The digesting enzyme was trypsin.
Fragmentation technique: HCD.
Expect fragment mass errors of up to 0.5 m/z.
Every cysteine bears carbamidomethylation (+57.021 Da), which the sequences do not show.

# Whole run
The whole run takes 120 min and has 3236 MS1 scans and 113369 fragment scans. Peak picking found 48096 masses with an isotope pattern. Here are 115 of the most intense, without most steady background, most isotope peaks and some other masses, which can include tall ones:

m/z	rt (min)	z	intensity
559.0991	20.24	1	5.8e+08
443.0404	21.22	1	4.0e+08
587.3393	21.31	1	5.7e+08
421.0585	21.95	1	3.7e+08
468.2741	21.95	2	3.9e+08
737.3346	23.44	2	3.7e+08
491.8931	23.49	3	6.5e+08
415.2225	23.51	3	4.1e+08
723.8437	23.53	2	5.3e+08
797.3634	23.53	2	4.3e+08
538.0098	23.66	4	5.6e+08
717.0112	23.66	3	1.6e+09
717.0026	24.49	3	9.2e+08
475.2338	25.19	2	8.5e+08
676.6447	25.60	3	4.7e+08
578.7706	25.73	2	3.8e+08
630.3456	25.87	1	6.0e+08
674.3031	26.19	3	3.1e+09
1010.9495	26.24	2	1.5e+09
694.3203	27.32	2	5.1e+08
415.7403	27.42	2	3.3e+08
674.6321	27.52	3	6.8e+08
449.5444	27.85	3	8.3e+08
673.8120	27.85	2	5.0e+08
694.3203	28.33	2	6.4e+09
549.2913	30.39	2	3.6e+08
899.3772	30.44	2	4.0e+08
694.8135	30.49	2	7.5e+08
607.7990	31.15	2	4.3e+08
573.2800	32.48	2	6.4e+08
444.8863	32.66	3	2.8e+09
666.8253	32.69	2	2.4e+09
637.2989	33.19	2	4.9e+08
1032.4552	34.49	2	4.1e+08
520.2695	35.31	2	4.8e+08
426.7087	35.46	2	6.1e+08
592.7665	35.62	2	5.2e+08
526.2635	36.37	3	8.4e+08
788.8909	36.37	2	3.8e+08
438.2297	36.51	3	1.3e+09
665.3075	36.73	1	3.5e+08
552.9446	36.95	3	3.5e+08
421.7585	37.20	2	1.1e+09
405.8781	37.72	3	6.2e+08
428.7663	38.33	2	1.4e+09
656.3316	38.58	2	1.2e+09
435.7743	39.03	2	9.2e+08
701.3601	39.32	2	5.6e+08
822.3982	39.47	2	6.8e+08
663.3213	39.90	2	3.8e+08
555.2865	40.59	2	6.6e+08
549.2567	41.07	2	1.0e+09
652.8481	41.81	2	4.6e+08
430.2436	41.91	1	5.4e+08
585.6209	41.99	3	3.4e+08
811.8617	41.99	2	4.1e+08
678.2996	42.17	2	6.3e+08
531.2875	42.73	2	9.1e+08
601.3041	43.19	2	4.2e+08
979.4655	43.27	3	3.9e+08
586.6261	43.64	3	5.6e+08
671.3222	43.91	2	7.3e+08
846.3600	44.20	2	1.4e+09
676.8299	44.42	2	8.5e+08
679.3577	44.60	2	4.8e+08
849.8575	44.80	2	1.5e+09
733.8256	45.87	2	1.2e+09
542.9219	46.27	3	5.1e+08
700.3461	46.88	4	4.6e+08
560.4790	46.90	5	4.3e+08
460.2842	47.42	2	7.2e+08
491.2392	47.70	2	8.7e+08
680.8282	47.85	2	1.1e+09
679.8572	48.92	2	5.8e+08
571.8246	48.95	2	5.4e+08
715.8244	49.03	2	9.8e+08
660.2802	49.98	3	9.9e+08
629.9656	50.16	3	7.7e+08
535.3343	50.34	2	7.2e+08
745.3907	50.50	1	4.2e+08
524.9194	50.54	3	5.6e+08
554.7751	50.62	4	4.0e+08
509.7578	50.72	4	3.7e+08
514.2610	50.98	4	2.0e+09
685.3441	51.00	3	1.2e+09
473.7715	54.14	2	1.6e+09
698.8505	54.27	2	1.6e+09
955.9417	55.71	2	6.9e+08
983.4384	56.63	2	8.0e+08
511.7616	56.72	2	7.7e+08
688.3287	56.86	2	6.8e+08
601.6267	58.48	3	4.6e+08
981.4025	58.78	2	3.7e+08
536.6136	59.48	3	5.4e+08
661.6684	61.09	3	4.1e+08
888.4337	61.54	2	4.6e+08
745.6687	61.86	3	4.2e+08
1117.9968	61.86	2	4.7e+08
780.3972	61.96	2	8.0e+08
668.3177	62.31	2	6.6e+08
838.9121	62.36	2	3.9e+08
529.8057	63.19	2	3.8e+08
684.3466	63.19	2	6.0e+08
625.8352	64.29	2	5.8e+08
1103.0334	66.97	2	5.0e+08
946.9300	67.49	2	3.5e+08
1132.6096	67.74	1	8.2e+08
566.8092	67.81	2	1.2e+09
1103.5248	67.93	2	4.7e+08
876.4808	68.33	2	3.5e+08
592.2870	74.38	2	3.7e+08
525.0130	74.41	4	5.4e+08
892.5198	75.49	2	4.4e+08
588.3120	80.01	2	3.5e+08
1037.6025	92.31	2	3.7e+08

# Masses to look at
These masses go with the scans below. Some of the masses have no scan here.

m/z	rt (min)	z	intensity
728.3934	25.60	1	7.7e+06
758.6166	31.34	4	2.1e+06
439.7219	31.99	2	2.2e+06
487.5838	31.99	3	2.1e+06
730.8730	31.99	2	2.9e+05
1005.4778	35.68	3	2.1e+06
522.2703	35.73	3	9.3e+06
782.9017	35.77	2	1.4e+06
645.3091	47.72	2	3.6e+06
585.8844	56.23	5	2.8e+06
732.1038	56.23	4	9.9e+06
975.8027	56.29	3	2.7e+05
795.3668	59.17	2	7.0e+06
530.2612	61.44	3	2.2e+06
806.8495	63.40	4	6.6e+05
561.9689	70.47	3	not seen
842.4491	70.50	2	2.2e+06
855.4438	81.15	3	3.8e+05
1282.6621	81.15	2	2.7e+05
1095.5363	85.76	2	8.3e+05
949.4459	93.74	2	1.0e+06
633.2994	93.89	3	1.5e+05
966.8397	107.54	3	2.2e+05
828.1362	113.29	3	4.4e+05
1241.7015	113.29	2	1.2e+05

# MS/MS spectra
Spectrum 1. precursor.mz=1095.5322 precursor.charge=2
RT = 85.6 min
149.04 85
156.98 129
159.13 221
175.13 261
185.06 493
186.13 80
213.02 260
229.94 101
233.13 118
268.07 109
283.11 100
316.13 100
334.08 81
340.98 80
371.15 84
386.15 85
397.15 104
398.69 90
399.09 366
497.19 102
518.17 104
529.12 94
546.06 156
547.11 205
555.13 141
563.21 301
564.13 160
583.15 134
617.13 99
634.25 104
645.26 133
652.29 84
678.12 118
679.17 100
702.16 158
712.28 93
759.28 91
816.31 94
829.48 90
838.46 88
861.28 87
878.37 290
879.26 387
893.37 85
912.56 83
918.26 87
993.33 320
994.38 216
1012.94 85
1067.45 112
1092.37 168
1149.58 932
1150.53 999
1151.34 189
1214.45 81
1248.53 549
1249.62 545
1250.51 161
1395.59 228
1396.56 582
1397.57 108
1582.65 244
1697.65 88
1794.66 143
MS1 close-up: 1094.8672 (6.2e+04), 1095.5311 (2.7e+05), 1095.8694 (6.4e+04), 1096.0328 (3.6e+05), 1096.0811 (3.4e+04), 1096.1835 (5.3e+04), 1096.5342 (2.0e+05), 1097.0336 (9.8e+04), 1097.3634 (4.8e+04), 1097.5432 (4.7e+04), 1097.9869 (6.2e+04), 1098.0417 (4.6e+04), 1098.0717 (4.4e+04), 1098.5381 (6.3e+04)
ID: IVPSPDWFVGVDSLDLCDR
Confidence in the match: high
Also possible: none in contention
Annotation:
y1 +R	175.13
y4 +LCD	563.21
y5 +D	678.12
y7 +SL	878.37
y8 +D	993.33
y9 +V	1092.37
y10 +G	1149.58
y11 +V	1248.53
y12 +F	1395.59
b2 +IV	213.02
b4 +PS	397.15
y1-H2O	156.98
y7-NH3	861.28
a2	185.06
Imm-W	159.13
y8 isotope	994.38

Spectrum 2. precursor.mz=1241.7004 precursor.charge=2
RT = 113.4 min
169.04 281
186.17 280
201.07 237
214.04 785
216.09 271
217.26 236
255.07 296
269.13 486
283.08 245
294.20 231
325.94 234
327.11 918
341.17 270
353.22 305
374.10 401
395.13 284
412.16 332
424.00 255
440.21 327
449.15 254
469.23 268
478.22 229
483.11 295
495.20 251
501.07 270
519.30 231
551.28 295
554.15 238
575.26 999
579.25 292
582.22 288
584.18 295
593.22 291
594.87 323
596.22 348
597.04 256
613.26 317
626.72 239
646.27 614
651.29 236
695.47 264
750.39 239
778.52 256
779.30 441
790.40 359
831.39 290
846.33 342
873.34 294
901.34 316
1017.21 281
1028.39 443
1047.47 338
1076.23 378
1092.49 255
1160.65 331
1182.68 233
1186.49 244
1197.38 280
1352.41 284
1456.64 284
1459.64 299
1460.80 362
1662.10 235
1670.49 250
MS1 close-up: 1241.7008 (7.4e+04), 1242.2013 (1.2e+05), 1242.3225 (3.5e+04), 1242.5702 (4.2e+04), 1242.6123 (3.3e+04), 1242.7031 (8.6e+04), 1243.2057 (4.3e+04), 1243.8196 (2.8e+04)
ID: VNLLAALTNIDLALEQGSAPALFK
Confidence in the match: high
Also possible: none in contention
Annotation:
y2 +FK	294.20
y4 +AL	478.22
y5 +P	575.26
y6 +A	646.27
y8 +GS	790.40
y10 +EQ	1047.47
y11 +L	1160.65
y14 +DLA	1459.64
b2 +VN	214.04
b3 +L	327.11
b4 +L	440.21
b6 +AA	582.22
b7 +L	695.47
a2	186.17

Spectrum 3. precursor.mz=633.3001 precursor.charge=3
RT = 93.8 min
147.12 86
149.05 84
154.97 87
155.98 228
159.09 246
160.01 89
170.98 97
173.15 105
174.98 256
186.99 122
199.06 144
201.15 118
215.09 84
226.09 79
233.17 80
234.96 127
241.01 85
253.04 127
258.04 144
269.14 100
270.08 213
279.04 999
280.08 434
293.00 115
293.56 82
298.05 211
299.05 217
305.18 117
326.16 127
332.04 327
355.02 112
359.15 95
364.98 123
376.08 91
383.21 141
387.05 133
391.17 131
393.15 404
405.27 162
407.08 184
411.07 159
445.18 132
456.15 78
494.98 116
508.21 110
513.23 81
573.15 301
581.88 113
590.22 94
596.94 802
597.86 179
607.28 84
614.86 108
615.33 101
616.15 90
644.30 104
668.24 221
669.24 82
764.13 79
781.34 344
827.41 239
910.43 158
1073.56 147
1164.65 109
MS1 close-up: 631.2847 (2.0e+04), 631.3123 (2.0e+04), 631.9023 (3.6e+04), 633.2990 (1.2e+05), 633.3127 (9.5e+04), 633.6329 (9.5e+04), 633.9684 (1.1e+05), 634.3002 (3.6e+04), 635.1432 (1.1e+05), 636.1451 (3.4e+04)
ID: EAGFWAYYEICTFLK
Confidence in the match: high
Also possible: none in contention
Annotation:
y1 +K	147.12
y3 +FL	407.08
y4 +T	508.21
y5 +C	668.24
y6 +I	781.34
y6++	391.17
y7 +E	910.43
y7++	456.15
y8 +Y	1073.56
b2 +EA	201.15
b3 +G	258.04
b8++	494.98
b5-H2O	573.15
b6-H2O	644.30
Imm-W	159.09
y5 isotope	669.24

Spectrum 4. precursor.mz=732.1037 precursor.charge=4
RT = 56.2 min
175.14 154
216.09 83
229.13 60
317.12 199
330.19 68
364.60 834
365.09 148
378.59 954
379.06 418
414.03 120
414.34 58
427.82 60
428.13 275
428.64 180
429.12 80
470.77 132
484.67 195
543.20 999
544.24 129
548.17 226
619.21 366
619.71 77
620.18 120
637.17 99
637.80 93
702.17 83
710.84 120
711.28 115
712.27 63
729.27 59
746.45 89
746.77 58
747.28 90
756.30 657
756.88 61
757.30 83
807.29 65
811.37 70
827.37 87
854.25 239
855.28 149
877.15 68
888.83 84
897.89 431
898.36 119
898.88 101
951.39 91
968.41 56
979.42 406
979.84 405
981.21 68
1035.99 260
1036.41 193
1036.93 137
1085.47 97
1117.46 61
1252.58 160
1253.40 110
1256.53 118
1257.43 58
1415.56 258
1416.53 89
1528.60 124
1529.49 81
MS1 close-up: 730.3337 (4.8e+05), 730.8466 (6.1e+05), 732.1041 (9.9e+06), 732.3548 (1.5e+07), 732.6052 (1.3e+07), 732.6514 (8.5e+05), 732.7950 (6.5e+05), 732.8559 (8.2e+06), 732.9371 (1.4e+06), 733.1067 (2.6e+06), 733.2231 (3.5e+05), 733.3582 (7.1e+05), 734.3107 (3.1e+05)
ID: FREDAHVLYSSEAFPTNFRDPEAAR
Confidence in the match: high
Also possible: none in contention
Annotation:
y1 +R	175.14
y3 +AA	317.12
y5 +PE	543.20
y11++	637.17
y12++ +F	710.84
y13++ +A	746.45
y14++ +E	811.37
y15++ +S	854.25
y16++ +S	897.89
y17++ +Y	979.42
y18++ +L	1035.99
y19++ +V	1085.47
b4	548.17
b5 +A	619.21
b6 +H	756.30
b6++	378.59
b7++ +V	428.64
b8 +L	968.41
b8++	484.67
b19+++	756.88
y2-NH3	229.13
y11-NH3	1256.53
y16-H2O++	888.83
b8-NH3	951.39
y5 isotope	544.24
y11-NH3 isotope	1257.43

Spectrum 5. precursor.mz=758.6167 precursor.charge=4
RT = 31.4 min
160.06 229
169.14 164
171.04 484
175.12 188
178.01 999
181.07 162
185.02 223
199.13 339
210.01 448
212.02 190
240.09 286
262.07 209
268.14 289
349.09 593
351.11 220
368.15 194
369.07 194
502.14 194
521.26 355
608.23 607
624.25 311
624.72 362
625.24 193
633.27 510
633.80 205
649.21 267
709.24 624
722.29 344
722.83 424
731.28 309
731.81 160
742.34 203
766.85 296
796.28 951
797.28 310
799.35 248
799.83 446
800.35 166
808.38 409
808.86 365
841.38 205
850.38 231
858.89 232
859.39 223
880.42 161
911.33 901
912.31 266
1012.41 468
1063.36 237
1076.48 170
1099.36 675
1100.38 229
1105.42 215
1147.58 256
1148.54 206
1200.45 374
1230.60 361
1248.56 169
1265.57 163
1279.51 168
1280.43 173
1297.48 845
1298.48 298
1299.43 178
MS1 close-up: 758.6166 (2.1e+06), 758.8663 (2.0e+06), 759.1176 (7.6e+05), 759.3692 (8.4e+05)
ID: QEKPAERPVETPVATTPTSTDSTSGDSSR
Confidence in the match: high
Also possible: none in contention
Annotation:
y1 +R	175.12
y2 +S	262.07
y3 +S	349.09
y5 +GD	521.26
y6 +S	608.23
y7 +T	709.24
y8 +S	796.28
y9 +D	911.33
y10 +T	1012.41
y11 +S	1099.36
y12 +T	1200.45
y13 +P	1297.48
y13++	649.21
y25+++	850.38
b11	1265.57
b11++	633.27
b13++ +PV	731.28
b14++ +A	766.85
y13-H2O	1279.51
y13-NH3	1280.43
b2-H2O	240.09
b3-H2O	368.15
b3-NH3	369.07
b10-NH3	1147.58
b11-NH3	1248.56
b16-H2O++	858.89
y8 isotope	797.28
y9 isotope	912.31
y11 isotope	1100.38
b10-NH3 isotope	1148.54
y13 isotope	1298.48

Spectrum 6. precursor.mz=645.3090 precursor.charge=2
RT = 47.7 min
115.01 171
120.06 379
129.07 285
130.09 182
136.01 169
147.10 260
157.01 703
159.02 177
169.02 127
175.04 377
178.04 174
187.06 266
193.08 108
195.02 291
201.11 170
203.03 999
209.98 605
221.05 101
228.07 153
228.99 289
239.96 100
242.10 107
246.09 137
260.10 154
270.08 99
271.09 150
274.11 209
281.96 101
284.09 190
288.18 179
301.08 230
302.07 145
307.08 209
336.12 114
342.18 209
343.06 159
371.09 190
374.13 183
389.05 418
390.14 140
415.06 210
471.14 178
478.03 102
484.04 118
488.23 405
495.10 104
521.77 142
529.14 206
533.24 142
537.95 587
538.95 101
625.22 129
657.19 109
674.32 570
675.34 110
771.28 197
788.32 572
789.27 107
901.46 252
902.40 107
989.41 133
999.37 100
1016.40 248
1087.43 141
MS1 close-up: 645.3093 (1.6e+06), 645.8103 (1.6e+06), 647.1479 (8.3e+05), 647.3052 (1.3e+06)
ID: SDADLNWNNLK
Confidence in the match: high
Also possible: none in contention
Annotation:
y1 +K	147.10
y2 +L	260.10
y3 +N	374.13
y4 +N	488.23
y5 +W	674.32
y6 +N	788.32
y7 +L	901.46
y8 +D	1016.40
y9 +A	1087.43
b2 +SD	203.03
b3 +A	274.11
b4 +D	389.05
y1-H2O	129.07
y2-H2O	242.10
b4-H2O	371.09
a2	175.04
a3	246.09
Imm-W	159.02
b4 isotope	390.14
y5 isotope	675.34
y6 isotope	789.27
y7 isotope	902.40

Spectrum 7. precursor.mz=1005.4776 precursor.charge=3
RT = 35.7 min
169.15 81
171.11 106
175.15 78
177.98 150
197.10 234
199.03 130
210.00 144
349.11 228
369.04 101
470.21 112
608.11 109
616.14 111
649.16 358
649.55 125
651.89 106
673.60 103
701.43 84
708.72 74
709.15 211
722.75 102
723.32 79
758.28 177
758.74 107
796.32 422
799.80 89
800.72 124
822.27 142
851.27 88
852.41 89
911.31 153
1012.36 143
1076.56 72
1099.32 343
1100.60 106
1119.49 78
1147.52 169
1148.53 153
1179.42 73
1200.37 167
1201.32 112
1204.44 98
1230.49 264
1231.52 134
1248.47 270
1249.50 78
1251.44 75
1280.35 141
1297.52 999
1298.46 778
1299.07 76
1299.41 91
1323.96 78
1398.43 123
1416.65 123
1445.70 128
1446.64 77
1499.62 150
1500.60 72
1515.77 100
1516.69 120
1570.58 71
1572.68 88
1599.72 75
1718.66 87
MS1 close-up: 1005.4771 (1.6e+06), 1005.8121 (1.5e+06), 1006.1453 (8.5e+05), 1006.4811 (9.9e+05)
Compared with scan 5, this peptide measures about 17.03 Da lighter. Recurring here: scan 5's y6, y7, y8, y9, y10, y11, y12 and y13. Shifted by that mass, divided by the ion's charge: scan 5's b11 to 1248.47, b13++ to 722.75, b14++ to 758.28.
ID: (pyro)-QEKPAERPVETPVATTPTSTDSTSGDSSR
Confidence in the match: high
Also possible: none in contention
Annotation:
y3 +SSR	349.11
y6 +SGD	608.11
y7 +T	709.15
y8 +S	796.32
y9 +D	911.31
y10 +T	1012.36
y11 +S	1099.32
y12 +T	1200.37
y13 +P	1297.52
y14 +T	1398.43
y15 +T	1499.62
y16 +A	1570.58
y26++	1323.96
b3 +(pyro)-QEK	369.04
b7	822.27
b10 +PVE	1147.52
b11 +T	1248.47
b12++ +P	673.60
b13++ +V	722.75
b14 +A	1515.77
b14++	758.28
b23++	1204.44
b15-NH3	1599.72
b15-H2O++	799.80
a10	1119.49
a13	1416.65
y13++ or b6-NH3	649.16
b11-H2O or y24-H2O++	1230.49
b10 isotope	1148.53
y12 isotope	1201.32
b11 isotope	1249.50
y13 isotope	1298.46
y15 isotope	1500.60

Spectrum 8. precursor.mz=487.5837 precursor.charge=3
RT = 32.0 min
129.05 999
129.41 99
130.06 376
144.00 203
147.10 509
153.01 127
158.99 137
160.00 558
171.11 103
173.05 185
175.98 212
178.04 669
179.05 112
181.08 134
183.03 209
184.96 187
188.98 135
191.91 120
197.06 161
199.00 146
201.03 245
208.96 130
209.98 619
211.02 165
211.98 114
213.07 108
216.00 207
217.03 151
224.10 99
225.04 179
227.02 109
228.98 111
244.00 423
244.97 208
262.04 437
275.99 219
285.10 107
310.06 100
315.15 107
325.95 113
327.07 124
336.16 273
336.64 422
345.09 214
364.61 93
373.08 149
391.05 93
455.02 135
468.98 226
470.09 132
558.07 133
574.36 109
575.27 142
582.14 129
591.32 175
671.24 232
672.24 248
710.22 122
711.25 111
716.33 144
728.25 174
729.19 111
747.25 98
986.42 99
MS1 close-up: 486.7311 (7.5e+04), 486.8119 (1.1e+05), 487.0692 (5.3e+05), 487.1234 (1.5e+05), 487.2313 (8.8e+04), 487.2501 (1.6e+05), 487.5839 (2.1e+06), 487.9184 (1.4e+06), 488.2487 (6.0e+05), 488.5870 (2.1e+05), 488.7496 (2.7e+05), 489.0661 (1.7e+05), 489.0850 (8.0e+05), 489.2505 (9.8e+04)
ID: KLSQEFHSLEDK
Confidence in the match: high
Also possible: none in contention
Annotation:
y1 +K	147.10
y2 +D	262.04
y3 +E	391.05
y5 +SL	591.32
y6 +H	728.25
y6++	364.61
y1-H2O	129.05
b2-H2O	224.10

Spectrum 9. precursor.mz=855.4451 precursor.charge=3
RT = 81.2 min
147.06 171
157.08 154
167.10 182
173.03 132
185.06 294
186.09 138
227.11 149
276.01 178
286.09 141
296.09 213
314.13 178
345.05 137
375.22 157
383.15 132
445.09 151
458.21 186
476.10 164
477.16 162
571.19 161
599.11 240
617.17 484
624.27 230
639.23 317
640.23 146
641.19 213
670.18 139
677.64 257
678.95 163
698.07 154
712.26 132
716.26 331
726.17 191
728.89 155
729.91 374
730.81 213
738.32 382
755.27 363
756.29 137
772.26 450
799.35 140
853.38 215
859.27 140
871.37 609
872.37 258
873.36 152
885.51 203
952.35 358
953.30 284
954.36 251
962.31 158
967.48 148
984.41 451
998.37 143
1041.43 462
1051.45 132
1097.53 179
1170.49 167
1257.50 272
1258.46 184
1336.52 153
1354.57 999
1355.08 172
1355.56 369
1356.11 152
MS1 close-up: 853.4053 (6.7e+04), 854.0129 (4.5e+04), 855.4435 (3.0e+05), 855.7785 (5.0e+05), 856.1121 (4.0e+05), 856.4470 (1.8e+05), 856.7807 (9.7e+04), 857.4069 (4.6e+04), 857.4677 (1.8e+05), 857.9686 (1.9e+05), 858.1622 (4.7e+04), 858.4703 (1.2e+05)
ID: VGQELNMVILLPSESTDVYTVEK
Confidence in the match: high
Also possible: none in contention
Annotation:
y1 +K	147.06
y2 +E	276.01
y3 +V	375.22
y4 +T	476.10
y5 +Y	639.23
y6 +V	738.32
y7 +D	853.38
y8 +T	954.36
y9 +S	1041.43
y10 +E	1170.49
y11 +S	1257.50
y12 +P	1354.57
y12++	677.64
y17++	962.31
b2 +VG	157.08
b6	641.19
b7 +M	772.26
b8 +V	871.37
b9 +I	984.41
b10 +L	1097.53
b13++ +LPS	698.07
y4-H2O	458.21
y12-H2O	1336.52
b6-NH3	624.27
b7-NH3	755.27
b9-NH3	967.48
y5 isotope	640.23
b7-NH3 isotope	756.29
b8 isotope	872.37
y11 isotope	1258.46

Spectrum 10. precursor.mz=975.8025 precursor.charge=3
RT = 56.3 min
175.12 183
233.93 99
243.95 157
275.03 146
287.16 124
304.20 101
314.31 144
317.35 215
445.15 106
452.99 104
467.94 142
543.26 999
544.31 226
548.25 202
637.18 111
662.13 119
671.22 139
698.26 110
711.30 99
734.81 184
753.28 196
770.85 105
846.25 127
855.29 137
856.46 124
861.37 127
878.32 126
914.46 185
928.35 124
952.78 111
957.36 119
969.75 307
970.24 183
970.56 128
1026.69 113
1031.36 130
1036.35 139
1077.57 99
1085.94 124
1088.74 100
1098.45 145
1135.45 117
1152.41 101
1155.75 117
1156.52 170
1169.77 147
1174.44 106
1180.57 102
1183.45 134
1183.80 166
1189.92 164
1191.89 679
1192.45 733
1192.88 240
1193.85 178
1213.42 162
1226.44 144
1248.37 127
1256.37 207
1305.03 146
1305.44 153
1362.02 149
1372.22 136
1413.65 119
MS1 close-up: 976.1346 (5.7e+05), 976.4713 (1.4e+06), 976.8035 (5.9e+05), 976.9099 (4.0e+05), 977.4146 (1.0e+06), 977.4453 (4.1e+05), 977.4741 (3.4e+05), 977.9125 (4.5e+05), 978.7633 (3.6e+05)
The same neutral mass as scan 4, in a different charge state and at about the same time. The peaks in common include scan 4's b4, y1 and y5.
ID: FREDAHVLYSSEAFPTNFRDPEAAR
Confidence in the match: fairly high
Also possible: none in contention
Annotation:
y1 +R	175.12
y5	543.26
y21++	1189.92
b2 +FR	304.20
b4 +ED	548.25
b7 +AHV	855.29
b13++	753.28
b20++	1192.45
b22++ +PE	1305.03
b2-NH3	287.16
prec-H2O+++	969.75
y5 isotope	544.31

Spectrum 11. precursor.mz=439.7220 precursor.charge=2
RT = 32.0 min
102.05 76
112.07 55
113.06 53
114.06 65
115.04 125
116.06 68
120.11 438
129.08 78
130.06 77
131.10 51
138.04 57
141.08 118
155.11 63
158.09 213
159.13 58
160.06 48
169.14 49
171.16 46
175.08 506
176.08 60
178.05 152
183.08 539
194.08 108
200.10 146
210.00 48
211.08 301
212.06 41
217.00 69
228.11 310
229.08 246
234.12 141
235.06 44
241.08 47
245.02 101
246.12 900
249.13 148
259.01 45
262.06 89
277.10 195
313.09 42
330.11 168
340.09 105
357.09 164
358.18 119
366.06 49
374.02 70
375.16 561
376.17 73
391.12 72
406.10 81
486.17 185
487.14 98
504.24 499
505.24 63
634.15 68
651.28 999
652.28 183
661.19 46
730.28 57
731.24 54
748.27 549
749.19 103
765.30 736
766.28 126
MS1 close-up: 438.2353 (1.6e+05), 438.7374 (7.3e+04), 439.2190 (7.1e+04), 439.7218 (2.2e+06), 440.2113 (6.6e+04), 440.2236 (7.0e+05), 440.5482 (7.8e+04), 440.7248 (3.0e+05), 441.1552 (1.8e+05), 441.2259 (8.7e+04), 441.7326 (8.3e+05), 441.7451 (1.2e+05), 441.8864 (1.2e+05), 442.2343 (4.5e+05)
ID: LNFEEAR
Confidence in the match: high
Also possible: none in contention
Annotation:
y1 +R	175.08
y2 +A	246.12
y4 +EE	504.24
y5 +F	651.28
y6 +N	765.30
b2 +LN	228.11
y1-NH3	158.09
y6-NH3	748.27
b2-H2O	210.00
b2-NH3	211.08
a2	200.10
b3-H2O or y3-H2O	357.09
y3 or b3	375.16
b4-H2O or y4-H2O	486.17
Imm-F	120.11
y4 isotope	505.24
y5 isotope	652.28
y6-NH3 isotope	749.19
y6 isotope	766.28

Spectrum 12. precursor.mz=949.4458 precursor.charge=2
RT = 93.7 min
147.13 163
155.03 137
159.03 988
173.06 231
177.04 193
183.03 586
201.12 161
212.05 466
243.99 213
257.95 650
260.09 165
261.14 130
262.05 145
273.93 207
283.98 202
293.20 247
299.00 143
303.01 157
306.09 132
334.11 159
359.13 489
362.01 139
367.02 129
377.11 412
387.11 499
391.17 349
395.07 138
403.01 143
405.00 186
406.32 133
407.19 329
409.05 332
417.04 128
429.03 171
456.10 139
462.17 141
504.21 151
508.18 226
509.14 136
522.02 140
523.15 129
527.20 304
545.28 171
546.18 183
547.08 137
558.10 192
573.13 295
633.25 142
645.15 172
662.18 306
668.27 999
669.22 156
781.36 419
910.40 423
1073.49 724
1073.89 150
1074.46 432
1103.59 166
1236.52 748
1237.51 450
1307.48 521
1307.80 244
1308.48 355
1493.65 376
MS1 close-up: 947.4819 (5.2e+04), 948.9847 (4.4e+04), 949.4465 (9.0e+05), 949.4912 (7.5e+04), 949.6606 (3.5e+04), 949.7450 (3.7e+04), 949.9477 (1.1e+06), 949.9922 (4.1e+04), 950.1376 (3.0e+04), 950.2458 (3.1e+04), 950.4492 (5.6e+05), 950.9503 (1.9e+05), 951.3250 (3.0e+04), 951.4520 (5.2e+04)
Same neutral mass as scan 3, in a different charge state and at about the same time. The peaks in common include that scan's b3, y1, y3, y4, y5, y6, y7 and y8.
ID: EAGFWAYYEICTFLK
Confidence in the match: high
Also possible: none in contention
Annotation:
y1 +K	147.13
y2 +L	260.09
y3 +F	407.19
y4 +T	508.18
y5 +C	668.27
y6 +I	781.36
y7 +E	910.40
y8 +Y	1073.49
y9 +Y	1236.52
y10 +A	1307.48
y11 +W	1493.65
b2 +EA	201.12
b3 +G	257.95
b4 +F	405.00
b6 +WA	662.18
b2-H2O	183.03
b4-H2O	387.11
b5-H2O	573.13
a2	173.06
a4	377.11
b6-NH3 or y10-H2O++	645.15
Imm-W	159.03
y5 isotope	669.22
y9 isotope	1237.51

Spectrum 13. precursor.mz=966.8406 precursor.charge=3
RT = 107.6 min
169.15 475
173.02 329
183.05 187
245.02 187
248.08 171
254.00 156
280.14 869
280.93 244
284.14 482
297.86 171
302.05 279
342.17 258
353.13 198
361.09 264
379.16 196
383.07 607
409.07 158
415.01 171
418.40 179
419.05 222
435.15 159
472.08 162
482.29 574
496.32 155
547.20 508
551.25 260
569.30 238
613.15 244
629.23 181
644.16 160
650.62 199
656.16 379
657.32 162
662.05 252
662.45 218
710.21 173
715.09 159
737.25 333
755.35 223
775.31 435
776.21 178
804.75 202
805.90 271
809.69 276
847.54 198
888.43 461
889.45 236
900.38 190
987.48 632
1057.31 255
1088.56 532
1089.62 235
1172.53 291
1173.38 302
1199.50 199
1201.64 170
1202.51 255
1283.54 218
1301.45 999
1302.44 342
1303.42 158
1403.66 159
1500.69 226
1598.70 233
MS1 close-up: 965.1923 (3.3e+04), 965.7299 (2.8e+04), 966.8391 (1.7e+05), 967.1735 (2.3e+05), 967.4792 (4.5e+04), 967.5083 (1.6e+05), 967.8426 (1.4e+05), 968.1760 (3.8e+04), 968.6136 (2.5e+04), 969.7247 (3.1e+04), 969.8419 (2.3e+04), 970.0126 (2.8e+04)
ID: PGEVVSSVCAADEPVTVLTVILDADLTK
Confidence in the match: high
Also possible: none in contention
Annotation:
y2 +TK	248.08
y3 +L	361.09
y5 +AD	547.20
y7 +LD	775.31
y8 +I	888.43
y9 +V	987.48
y10 +T	1088.56
y11 +L	1201.64
y14 +VTV	1500.69
b3 +PGE	284.14
b4 +V	383.07
b5 +V	482.29
b6 +S	569.30
b7 +S	656.16
b8 +V	755.35
b11 +CAA	1057.31
b12 +D	1172.53
b13 +E	1301.45
b16 +PVT	1598.70
y6-H2O	644.16
b6-H2O	551.25
b8-H2O	737.25
b7 isotope	657.32
y7 isotope	776.21
y8 isotope	889.45
y10 isotope	1089.62
b13 isotope	1302.44

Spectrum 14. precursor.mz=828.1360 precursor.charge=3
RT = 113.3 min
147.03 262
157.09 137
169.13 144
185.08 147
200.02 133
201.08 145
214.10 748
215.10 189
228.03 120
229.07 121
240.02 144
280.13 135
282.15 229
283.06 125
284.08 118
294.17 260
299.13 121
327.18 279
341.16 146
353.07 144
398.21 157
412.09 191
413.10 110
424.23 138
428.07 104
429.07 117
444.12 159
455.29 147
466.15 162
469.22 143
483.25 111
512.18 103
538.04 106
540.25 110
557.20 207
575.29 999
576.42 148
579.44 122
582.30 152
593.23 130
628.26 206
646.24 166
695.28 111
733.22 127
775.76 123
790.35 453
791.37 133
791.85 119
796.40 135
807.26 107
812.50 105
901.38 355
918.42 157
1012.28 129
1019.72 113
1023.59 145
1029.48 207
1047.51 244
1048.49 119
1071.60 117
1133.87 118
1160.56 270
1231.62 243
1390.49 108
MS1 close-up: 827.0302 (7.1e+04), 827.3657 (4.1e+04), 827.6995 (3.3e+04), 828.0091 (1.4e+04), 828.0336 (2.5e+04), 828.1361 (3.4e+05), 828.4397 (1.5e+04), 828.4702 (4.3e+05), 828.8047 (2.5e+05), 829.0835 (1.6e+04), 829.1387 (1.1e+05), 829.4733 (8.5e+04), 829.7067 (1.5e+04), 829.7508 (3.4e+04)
The same neutral mass as scan 2, at another charge and at about the same time. Shared peaks include scan 2's b6, b7, y2, y5, y6, y8, y10 and y11.
ID: VNLLAALTNIDLALEQGSAPALFK
Confidence in the match: high
Also possible: none in contention
Annotation:
y1 +K	147.03
y2 +F	294.17
y5 +PAL	575.29
y6 +A	646.24
y8 +GS	790.35
y9 +Q	918.42
y10 +E	1047.51
y11 +L	1160.56
y12 +A	1231.62
b2 +VN	214.10
b3 +L	327.18
b6 +LAA	582.30
b7 +L	695.28
b8 +T	796.40
b10 +NI	1023.59
y9-NH3	901.38
a3	299.13
a5	483.25
y10-H2O or b21-H2O++	1029.48
y5 isotope	576.42
y8 isotope	791.37
y10 isotope	1048.49

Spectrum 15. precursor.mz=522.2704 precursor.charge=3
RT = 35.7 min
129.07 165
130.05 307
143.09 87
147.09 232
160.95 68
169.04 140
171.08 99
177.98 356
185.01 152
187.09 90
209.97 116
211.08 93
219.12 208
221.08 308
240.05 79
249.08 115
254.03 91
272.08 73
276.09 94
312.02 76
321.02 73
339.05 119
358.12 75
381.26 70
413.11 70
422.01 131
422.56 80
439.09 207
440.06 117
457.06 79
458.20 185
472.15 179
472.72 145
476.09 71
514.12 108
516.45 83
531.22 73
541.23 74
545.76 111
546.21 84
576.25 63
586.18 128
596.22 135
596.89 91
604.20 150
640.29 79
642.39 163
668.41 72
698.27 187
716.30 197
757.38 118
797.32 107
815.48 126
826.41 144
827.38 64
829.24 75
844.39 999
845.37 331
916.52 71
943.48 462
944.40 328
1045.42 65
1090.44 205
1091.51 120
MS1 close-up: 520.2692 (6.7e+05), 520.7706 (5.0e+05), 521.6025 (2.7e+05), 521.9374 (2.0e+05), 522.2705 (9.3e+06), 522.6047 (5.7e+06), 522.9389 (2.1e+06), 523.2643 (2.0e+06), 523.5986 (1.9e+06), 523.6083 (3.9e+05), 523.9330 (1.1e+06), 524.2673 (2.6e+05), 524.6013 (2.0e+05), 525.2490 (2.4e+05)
ID: QGSTTFVSDRPLEK
Confidence in the match: high
Also possible: none in contention
Annotation:
y1 +K	147.09
y2 +E	276.09
y5 +RPL	642.39
y6 +D	757.38
y7 +S	844.39
y7++	422.56
y8 +V	943.48
y8++	472.15
y9 +F	1090.44
y9++	545.76
y10++ +T	596.22
y1-H2O	129.07
y1-NH3	130.05
y7-H2O	826.41
b2-NH3	169.04
b5-NH3	458.20
b6-H2O	604.20
b10-H2O++	531.22
prec-H2O+++	516.45
y7 isotope	845.37
y8 isotope	944.40
y9 isotope	1091.51

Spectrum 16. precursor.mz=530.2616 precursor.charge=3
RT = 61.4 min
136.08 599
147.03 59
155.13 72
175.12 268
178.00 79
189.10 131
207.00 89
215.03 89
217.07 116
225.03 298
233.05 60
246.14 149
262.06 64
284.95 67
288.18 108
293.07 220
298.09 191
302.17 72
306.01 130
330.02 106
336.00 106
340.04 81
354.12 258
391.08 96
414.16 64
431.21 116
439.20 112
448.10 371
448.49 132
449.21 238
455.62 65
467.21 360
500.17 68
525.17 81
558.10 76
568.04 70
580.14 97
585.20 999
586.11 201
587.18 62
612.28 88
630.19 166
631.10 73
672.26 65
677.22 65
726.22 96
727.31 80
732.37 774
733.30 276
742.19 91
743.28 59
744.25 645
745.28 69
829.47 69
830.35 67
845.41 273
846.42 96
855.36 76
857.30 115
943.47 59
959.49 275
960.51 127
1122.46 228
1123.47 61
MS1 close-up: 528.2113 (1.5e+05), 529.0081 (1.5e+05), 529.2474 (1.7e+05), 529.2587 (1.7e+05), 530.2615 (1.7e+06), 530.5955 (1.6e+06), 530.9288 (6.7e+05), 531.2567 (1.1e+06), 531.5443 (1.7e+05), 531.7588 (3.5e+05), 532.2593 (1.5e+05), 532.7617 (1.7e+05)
ID: HSELYNLFHCLR
Confidence in the match: high
Also possible: none in contention
Annotation:
y1 +R	175.12
y2 +L	288.18
y3 +C	448.10
y4 +H	585.20
y4++	293.07
y5 +F	732.37
y6 +L	845.41
y7 +N	959.49
y8 +Y	1122.46
y10+++ +EL	455.62
b2 +HS	225.03
b3 +E	354.12
b4 +L	467.21
b5 +Y	630.19
b6 +N	744.25
b7 +L	857.30
y3-NH3	431.21
y6-H2O++	414.16
b2-H2O	207.00
b5-H2O	612.28
a4	439.20
y11++ or b6-H2O	726.22
Imm-Y	136.08
y4 isotope	586.11
b5 isotope	631.10
y5 isotope	733.30
b6 isotope	745.28
y6 isotope	846.42
y7 isotope	960.51

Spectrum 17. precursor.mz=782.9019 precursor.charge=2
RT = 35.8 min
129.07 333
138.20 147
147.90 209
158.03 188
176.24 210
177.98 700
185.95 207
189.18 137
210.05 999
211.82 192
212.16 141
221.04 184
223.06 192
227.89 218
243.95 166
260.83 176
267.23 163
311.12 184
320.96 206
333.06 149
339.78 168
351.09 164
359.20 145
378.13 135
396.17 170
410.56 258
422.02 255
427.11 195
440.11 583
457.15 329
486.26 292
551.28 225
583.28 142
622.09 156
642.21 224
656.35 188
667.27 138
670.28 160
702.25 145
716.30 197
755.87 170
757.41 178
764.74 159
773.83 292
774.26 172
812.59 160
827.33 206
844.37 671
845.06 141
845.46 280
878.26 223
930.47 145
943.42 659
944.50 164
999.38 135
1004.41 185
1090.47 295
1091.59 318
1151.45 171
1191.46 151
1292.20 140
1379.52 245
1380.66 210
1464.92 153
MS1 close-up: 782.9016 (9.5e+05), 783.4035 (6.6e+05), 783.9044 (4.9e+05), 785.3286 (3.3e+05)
Same neutral mass as scan 15, at another charge and at about the same time. Recurring here: that scan's y5, y6, y7, y8 and y9.
ID: QGSTTFVSDRPLEK
Confidence in the match: high
Also possible: none in contention
Annotation:
y4	486.26
y5 +R	642.21
y6 +D	757.41
y7 +S	844.37
y8 +V	943.42
y9 +F	1090.47
y10 +T	1191.46
y12 +ST	1379.52
b2 +QG	185.95
b6	622.09
y1-H2O	129.07
y7-NH3	827.33
b5-H2O	457.15
a2	158.03
prec-H2O++	773.83
y8 isotope	944.50
y12 isotope	1380.66

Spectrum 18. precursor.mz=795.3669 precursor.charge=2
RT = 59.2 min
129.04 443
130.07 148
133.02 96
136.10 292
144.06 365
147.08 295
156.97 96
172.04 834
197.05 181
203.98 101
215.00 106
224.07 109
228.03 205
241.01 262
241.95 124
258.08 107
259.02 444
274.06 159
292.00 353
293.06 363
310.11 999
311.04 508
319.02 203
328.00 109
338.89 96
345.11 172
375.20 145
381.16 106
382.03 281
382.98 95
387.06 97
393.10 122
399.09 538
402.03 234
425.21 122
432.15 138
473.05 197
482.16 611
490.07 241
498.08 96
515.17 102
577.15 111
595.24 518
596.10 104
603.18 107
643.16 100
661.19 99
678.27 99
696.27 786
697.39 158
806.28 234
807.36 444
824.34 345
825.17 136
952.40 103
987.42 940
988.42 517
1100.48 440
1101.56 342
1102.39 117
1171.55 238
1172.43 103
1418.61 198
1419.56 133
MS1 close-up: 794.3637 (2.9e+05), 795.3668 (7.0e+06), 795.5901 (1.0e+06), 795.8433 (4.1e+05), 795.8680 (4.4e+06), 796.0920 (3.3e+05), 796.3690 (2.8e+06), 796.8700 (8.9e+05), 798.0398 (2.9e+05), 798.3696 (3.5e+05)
ID: (carb)-QSCALYQTLGDYK
Confidence in the match: fairly high
Also possible: none in contention
Annotation:
y1 +K	147.08
y2 +Y	310.11
y3 +D	425.21
y4 +G	482.16
y5 +L	595.24
y6 +T	696.27
y7 +Q	824.34
y8 +Y	987.42
y9 +L	1100.48
y10 +A	1171.55
y12 +SC	1418.61
b1 +(carb)-Q	172.04
b2 +S	259.02
b4 +CA	490.07
b5 +L	603.18
y1-H2O	129.04
y2-NH3	293.06
y6-H2O	678.27
y7-NH3	807.36
b2-H2O	241.01
b3-NH3	402.03
b4-NH3	473.05
a1	144.06
y5-H2O or y10-H2O++	577.15
Imm-Y	136.10
y5 isotope	596.10
y6 isotope	697.39
y7 isotope	825.17
y8 isotope	988.42
y9 isotope	1101.56
y10 isotope	1172.43
y12 isotope	1419.56

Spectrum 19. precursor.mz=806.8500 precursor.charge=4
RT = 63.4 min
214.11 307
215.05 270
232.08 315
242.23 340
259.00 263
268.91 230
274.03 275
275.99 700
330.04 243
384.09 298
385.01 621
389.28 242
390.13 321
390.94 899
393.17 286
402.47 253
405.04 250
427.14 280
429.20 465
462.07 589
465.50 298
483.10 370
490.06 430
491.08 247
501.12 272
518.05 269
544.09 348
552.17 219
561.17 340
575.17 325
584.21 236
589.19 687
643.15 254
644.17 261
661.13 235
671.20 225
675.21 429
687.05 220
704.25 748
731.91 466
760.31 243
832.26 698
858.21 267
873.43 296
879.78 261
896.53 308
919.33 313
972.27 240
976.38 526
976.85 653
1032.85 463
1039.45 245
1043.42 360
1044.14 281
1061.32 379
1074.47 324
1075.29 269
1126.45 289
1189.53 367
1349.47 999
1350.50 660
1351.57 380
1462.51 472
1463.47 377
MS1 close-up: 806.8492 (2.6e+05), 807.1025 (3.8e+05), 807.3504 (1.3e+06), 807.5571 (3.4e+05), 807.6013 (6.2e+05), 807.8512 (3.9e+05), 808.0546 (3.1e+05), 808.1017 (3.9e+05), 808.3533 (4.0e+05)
ID: QICVCDNGNVLCDDVICDELKDCPNAK
Confidence in the match: high
Also possible: none in contention
Annotation:
y4	429.20
y5 +C	589.19
y6 +D	704.25
y9 +ELK	1074.47
y10 +D	1189.53
y11 +C	1349.47
y11++	675.21
y12 +I	1462.51
y12++	731.91
y15++ +DDV	896.53
y16++ +C	976.85
y17++ +L	1032.85
y19+++ +NV	760.31
b4	501.12
b5 +C	661.13
b9	1061.32
b3-H2O	384.09
b5-H2O	643.15
b5-NH3	644.17
a2	214.11
y7 or b14++	832.26
y9 isotope	1075.29
y11 isotope	1350.50
y12 isotope	1463.47

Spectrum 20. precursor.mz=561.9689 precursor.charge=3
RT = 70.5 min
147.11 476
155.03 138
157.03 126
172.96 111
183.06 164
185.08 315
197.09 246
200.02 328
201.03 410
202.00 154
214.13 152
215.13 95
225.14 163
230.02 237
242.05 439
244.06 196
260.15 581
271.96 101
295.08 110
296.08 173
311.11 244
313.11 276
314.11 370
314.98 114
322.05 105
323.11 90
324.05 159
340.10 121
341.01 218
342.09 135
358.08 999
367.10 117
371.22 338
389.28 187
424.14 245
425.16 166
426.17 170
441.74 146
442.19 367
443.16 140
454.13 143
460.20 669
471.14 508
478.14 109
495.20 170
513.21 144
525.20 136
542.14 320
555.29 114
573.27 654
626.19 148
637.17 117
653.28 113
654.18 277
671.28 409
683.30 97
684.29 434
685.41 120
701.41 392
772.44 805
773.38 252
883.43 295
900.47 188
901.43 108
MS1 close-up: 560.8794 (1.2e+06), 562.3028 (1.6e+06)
ID: NDQIAELQAQIAELK
Confidence in the match: high
Also possible: none in contention
Annotation:
y1 +K	147.11
y2 +L	260.15
y3 +E	389.28
y4 +A	460.20
y5 +I	573.27
y6 +Q	701.41
y7 +A	772.44
y8 +Q	900.47
b2 +ND	230.02
b3 +Q	358.08
b4 +I	471.14
b5 +A	542.14
b6 +E	671.28
y2-H2O	242.05
y5-H2O	555.29
y8-NH3	883.43
b3-H2O	340.10
b4-NH3	454.13
b5-NH3	525.20
b6-H2O	653.28
b6-NH3	654.18
y7 isotope	773.38
y8 isotope	901.43

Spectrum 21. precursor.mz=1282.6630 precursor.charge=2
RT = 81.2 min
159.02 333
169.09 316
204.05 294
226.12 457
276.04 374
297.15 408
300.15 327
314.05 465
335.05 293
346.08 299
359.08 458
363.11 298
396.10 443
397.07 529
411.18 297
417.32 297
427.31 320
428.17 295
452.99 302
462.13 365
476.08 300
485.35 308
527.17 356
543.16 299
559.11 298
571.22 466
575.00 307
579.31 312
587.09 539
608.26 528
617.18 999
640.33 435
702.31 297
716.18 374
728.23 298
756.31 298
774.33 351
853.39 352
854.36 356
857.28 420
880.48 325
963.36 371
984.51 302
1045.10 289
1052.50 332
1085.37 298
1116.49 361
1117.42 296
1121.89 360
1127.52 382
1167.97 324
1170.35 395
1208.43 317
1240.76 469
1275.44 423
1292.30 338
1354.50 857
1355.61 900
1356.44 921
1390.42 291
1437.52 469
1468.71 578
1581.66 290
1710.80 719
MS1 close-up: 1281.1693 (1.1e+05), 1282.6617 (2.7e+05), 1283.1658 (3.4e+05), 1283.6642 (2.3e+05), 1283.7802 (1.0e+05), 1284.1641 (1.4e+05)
The same neutral mass as scan 9, in a different charge state and at about the same time. Recurring here: that scan's b9, y2, y4, y7, y10 and y12.
ID: VGQELNMVILLPSESTDVYTVEK
Confidence in the match: low
Also possible: none in contention
Annotation:
y2 +EK	276.04
y4 +TV	476.08
y7 +DVY	853.39
y10 +EST	1170.35
y12 +PS	1354.50
b5	527.17
b9	984.51
b4-H2O	396.10
b4-NH3	397.07
b8-NH3	854.36
y12 isotope	1355.61

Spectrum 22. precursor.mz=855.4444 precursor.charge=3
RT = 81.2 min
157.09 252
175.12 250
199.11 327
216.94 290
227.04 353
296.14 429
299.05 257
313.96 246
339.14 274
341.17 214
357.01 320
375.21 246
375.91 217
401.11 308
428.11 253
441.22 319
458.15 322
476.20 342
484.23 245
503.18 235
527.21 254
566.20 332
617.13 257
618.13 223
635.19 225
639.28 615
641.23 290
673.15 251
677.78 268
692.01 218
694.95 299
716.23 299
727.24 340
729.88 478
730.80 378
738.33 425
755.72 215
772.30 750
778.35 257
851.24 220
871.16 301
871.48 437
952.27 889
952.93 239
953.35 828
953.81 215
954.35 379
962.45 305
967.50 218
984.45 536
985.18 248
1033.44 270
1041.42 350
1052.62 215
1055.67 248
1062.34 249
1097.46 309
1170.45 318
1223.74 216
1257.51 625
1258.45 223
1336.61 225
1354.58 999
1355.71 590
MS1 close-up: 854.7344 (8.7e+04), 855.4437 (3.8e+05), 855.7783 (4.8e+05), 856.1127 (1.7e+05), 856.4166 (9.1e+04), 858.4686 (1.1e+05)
The same precursor as scan 9 and at about the same time. Shared peaks include scan 9's y5, y6, y9, y10, y11, y12, y12++ and y17++.
ID: VGQELNMVILLPSESTDVYTVEK
Confidence in the match: high
Also possible: none in contention
Annotation:
y3 +VEK	375.21
y4 +T	476.20
y5 +Y	639.28
y6 +V	738.33
y9 +STD	1041.42
y10 +E	1170.45
y11 +S	1257.51
y12 +P	1354.58
y12++	677.78
y17++	962.45
b2 +VG	157.09
b5 +QEL	527.21
b6 +N	641.23
b7 +M	772.30
b8 +V	871.48
b9 +I	984.45
b10 +L	1097.46
y12-H2O	1336.61
b9-NH3	967.50
y11 isotope	1258.45
y12 isotope	1355.71

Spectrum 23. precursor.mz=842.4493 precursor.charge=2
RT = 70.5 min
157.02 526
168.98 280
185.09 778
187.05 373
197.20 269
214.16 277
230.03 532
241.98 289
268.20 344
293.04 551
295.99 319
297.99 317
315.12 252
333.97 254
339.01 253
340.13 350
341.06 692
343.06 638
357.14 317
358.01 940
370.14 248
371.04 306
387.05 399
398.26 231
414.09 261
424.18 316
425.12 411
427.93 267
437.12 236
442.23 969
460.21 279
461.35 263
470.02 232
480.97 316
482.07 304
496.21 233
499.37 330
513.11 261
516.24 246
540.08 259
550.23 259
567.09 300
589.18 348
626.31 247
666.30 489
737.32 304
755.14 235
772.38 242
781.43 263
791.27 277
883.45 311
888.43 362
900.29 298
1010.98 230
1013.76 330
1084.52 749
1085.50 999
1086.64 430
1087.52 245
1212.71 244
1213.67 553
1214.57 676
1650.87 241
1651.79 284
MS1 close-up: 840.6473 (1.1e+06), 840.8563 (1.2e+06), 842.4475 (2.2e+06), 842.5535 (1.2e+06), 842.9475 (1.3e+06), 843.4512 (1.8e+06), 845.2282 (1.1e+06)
Same neutral mass as scan 20, at another charge and at about the same time. The peaks in common include scan 20's b2, b3, y4, y7 and y8.
ID: NDQIAELQAQIAELK
Confidence in the match: high
Also possible: none in contention
Annotation:
y4	460.21
y7 +AQI	772.38
y7++	387.05
y8 +Q	900.29
y9 +L	1013.76
y11 +AE	1213.67
b2 +ND	230.03
b3 +Q	358.01
b3-H2O	340.13
b3-NH3	341.06

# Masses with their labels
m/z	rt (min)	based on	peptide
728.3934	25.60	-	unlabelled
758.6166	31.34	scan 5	QEKPAERPVETPVATTPTSTDSTSGDSSR
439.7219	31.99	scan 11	LNFEEAR
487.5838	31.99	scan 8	KLSQEFHSLEDK
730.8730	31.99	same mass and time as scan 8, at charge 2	KLSQEFHSLEDK
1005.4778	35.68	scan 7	(pyro)-QEKPAERPVETPVATTPTSTDSTSGDSSR
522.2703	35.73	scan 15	QGSTTFVSDRPLEK
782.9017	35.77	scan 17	QGSTTFVSDRPLEK
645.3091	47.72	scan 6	SDADLNWNNLK
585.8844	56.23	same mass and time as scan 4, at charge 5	FREDAHVLYSSEAFPTNFRDPEAAR
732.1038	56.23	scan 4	FREDAHVLYSSEAFPTNFRDPEAAR
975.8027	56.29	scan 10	FREDAHVLYSSEAFPTNFRDPEAAR
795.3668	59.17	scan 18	(carb)-QSCALYQTLGDYK
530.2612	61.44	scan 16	HSELYNLFHCLR
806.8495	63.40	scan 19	QICVCDNGNVLCDDVICDELKDCPNAK
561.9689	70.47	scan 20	NDQIAELQAQIAELK
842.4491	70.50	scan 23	NDQIAELQAQIAELK
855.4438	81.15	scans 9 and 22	VGQELNMVILLPSESTDVYTVEK
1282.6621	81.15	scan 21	VGQELNMVILLPSESTDVYTVEK (uncertain)
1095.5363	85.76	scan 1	IVPSPDWFVGVDSLDLCDR
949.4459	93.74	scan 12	EAGFWAYYEICTFLK
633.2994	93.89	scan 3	EAGFWAYYEICTFLK
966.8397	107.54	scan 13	PGEVVSSVCAADEPVTVLTVILDADLTK
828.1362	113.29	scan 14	VNLLAALTNIDLALEQGSAPALFK
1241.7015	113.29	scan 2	VNLLAALTNIDLALEQGSAPALFK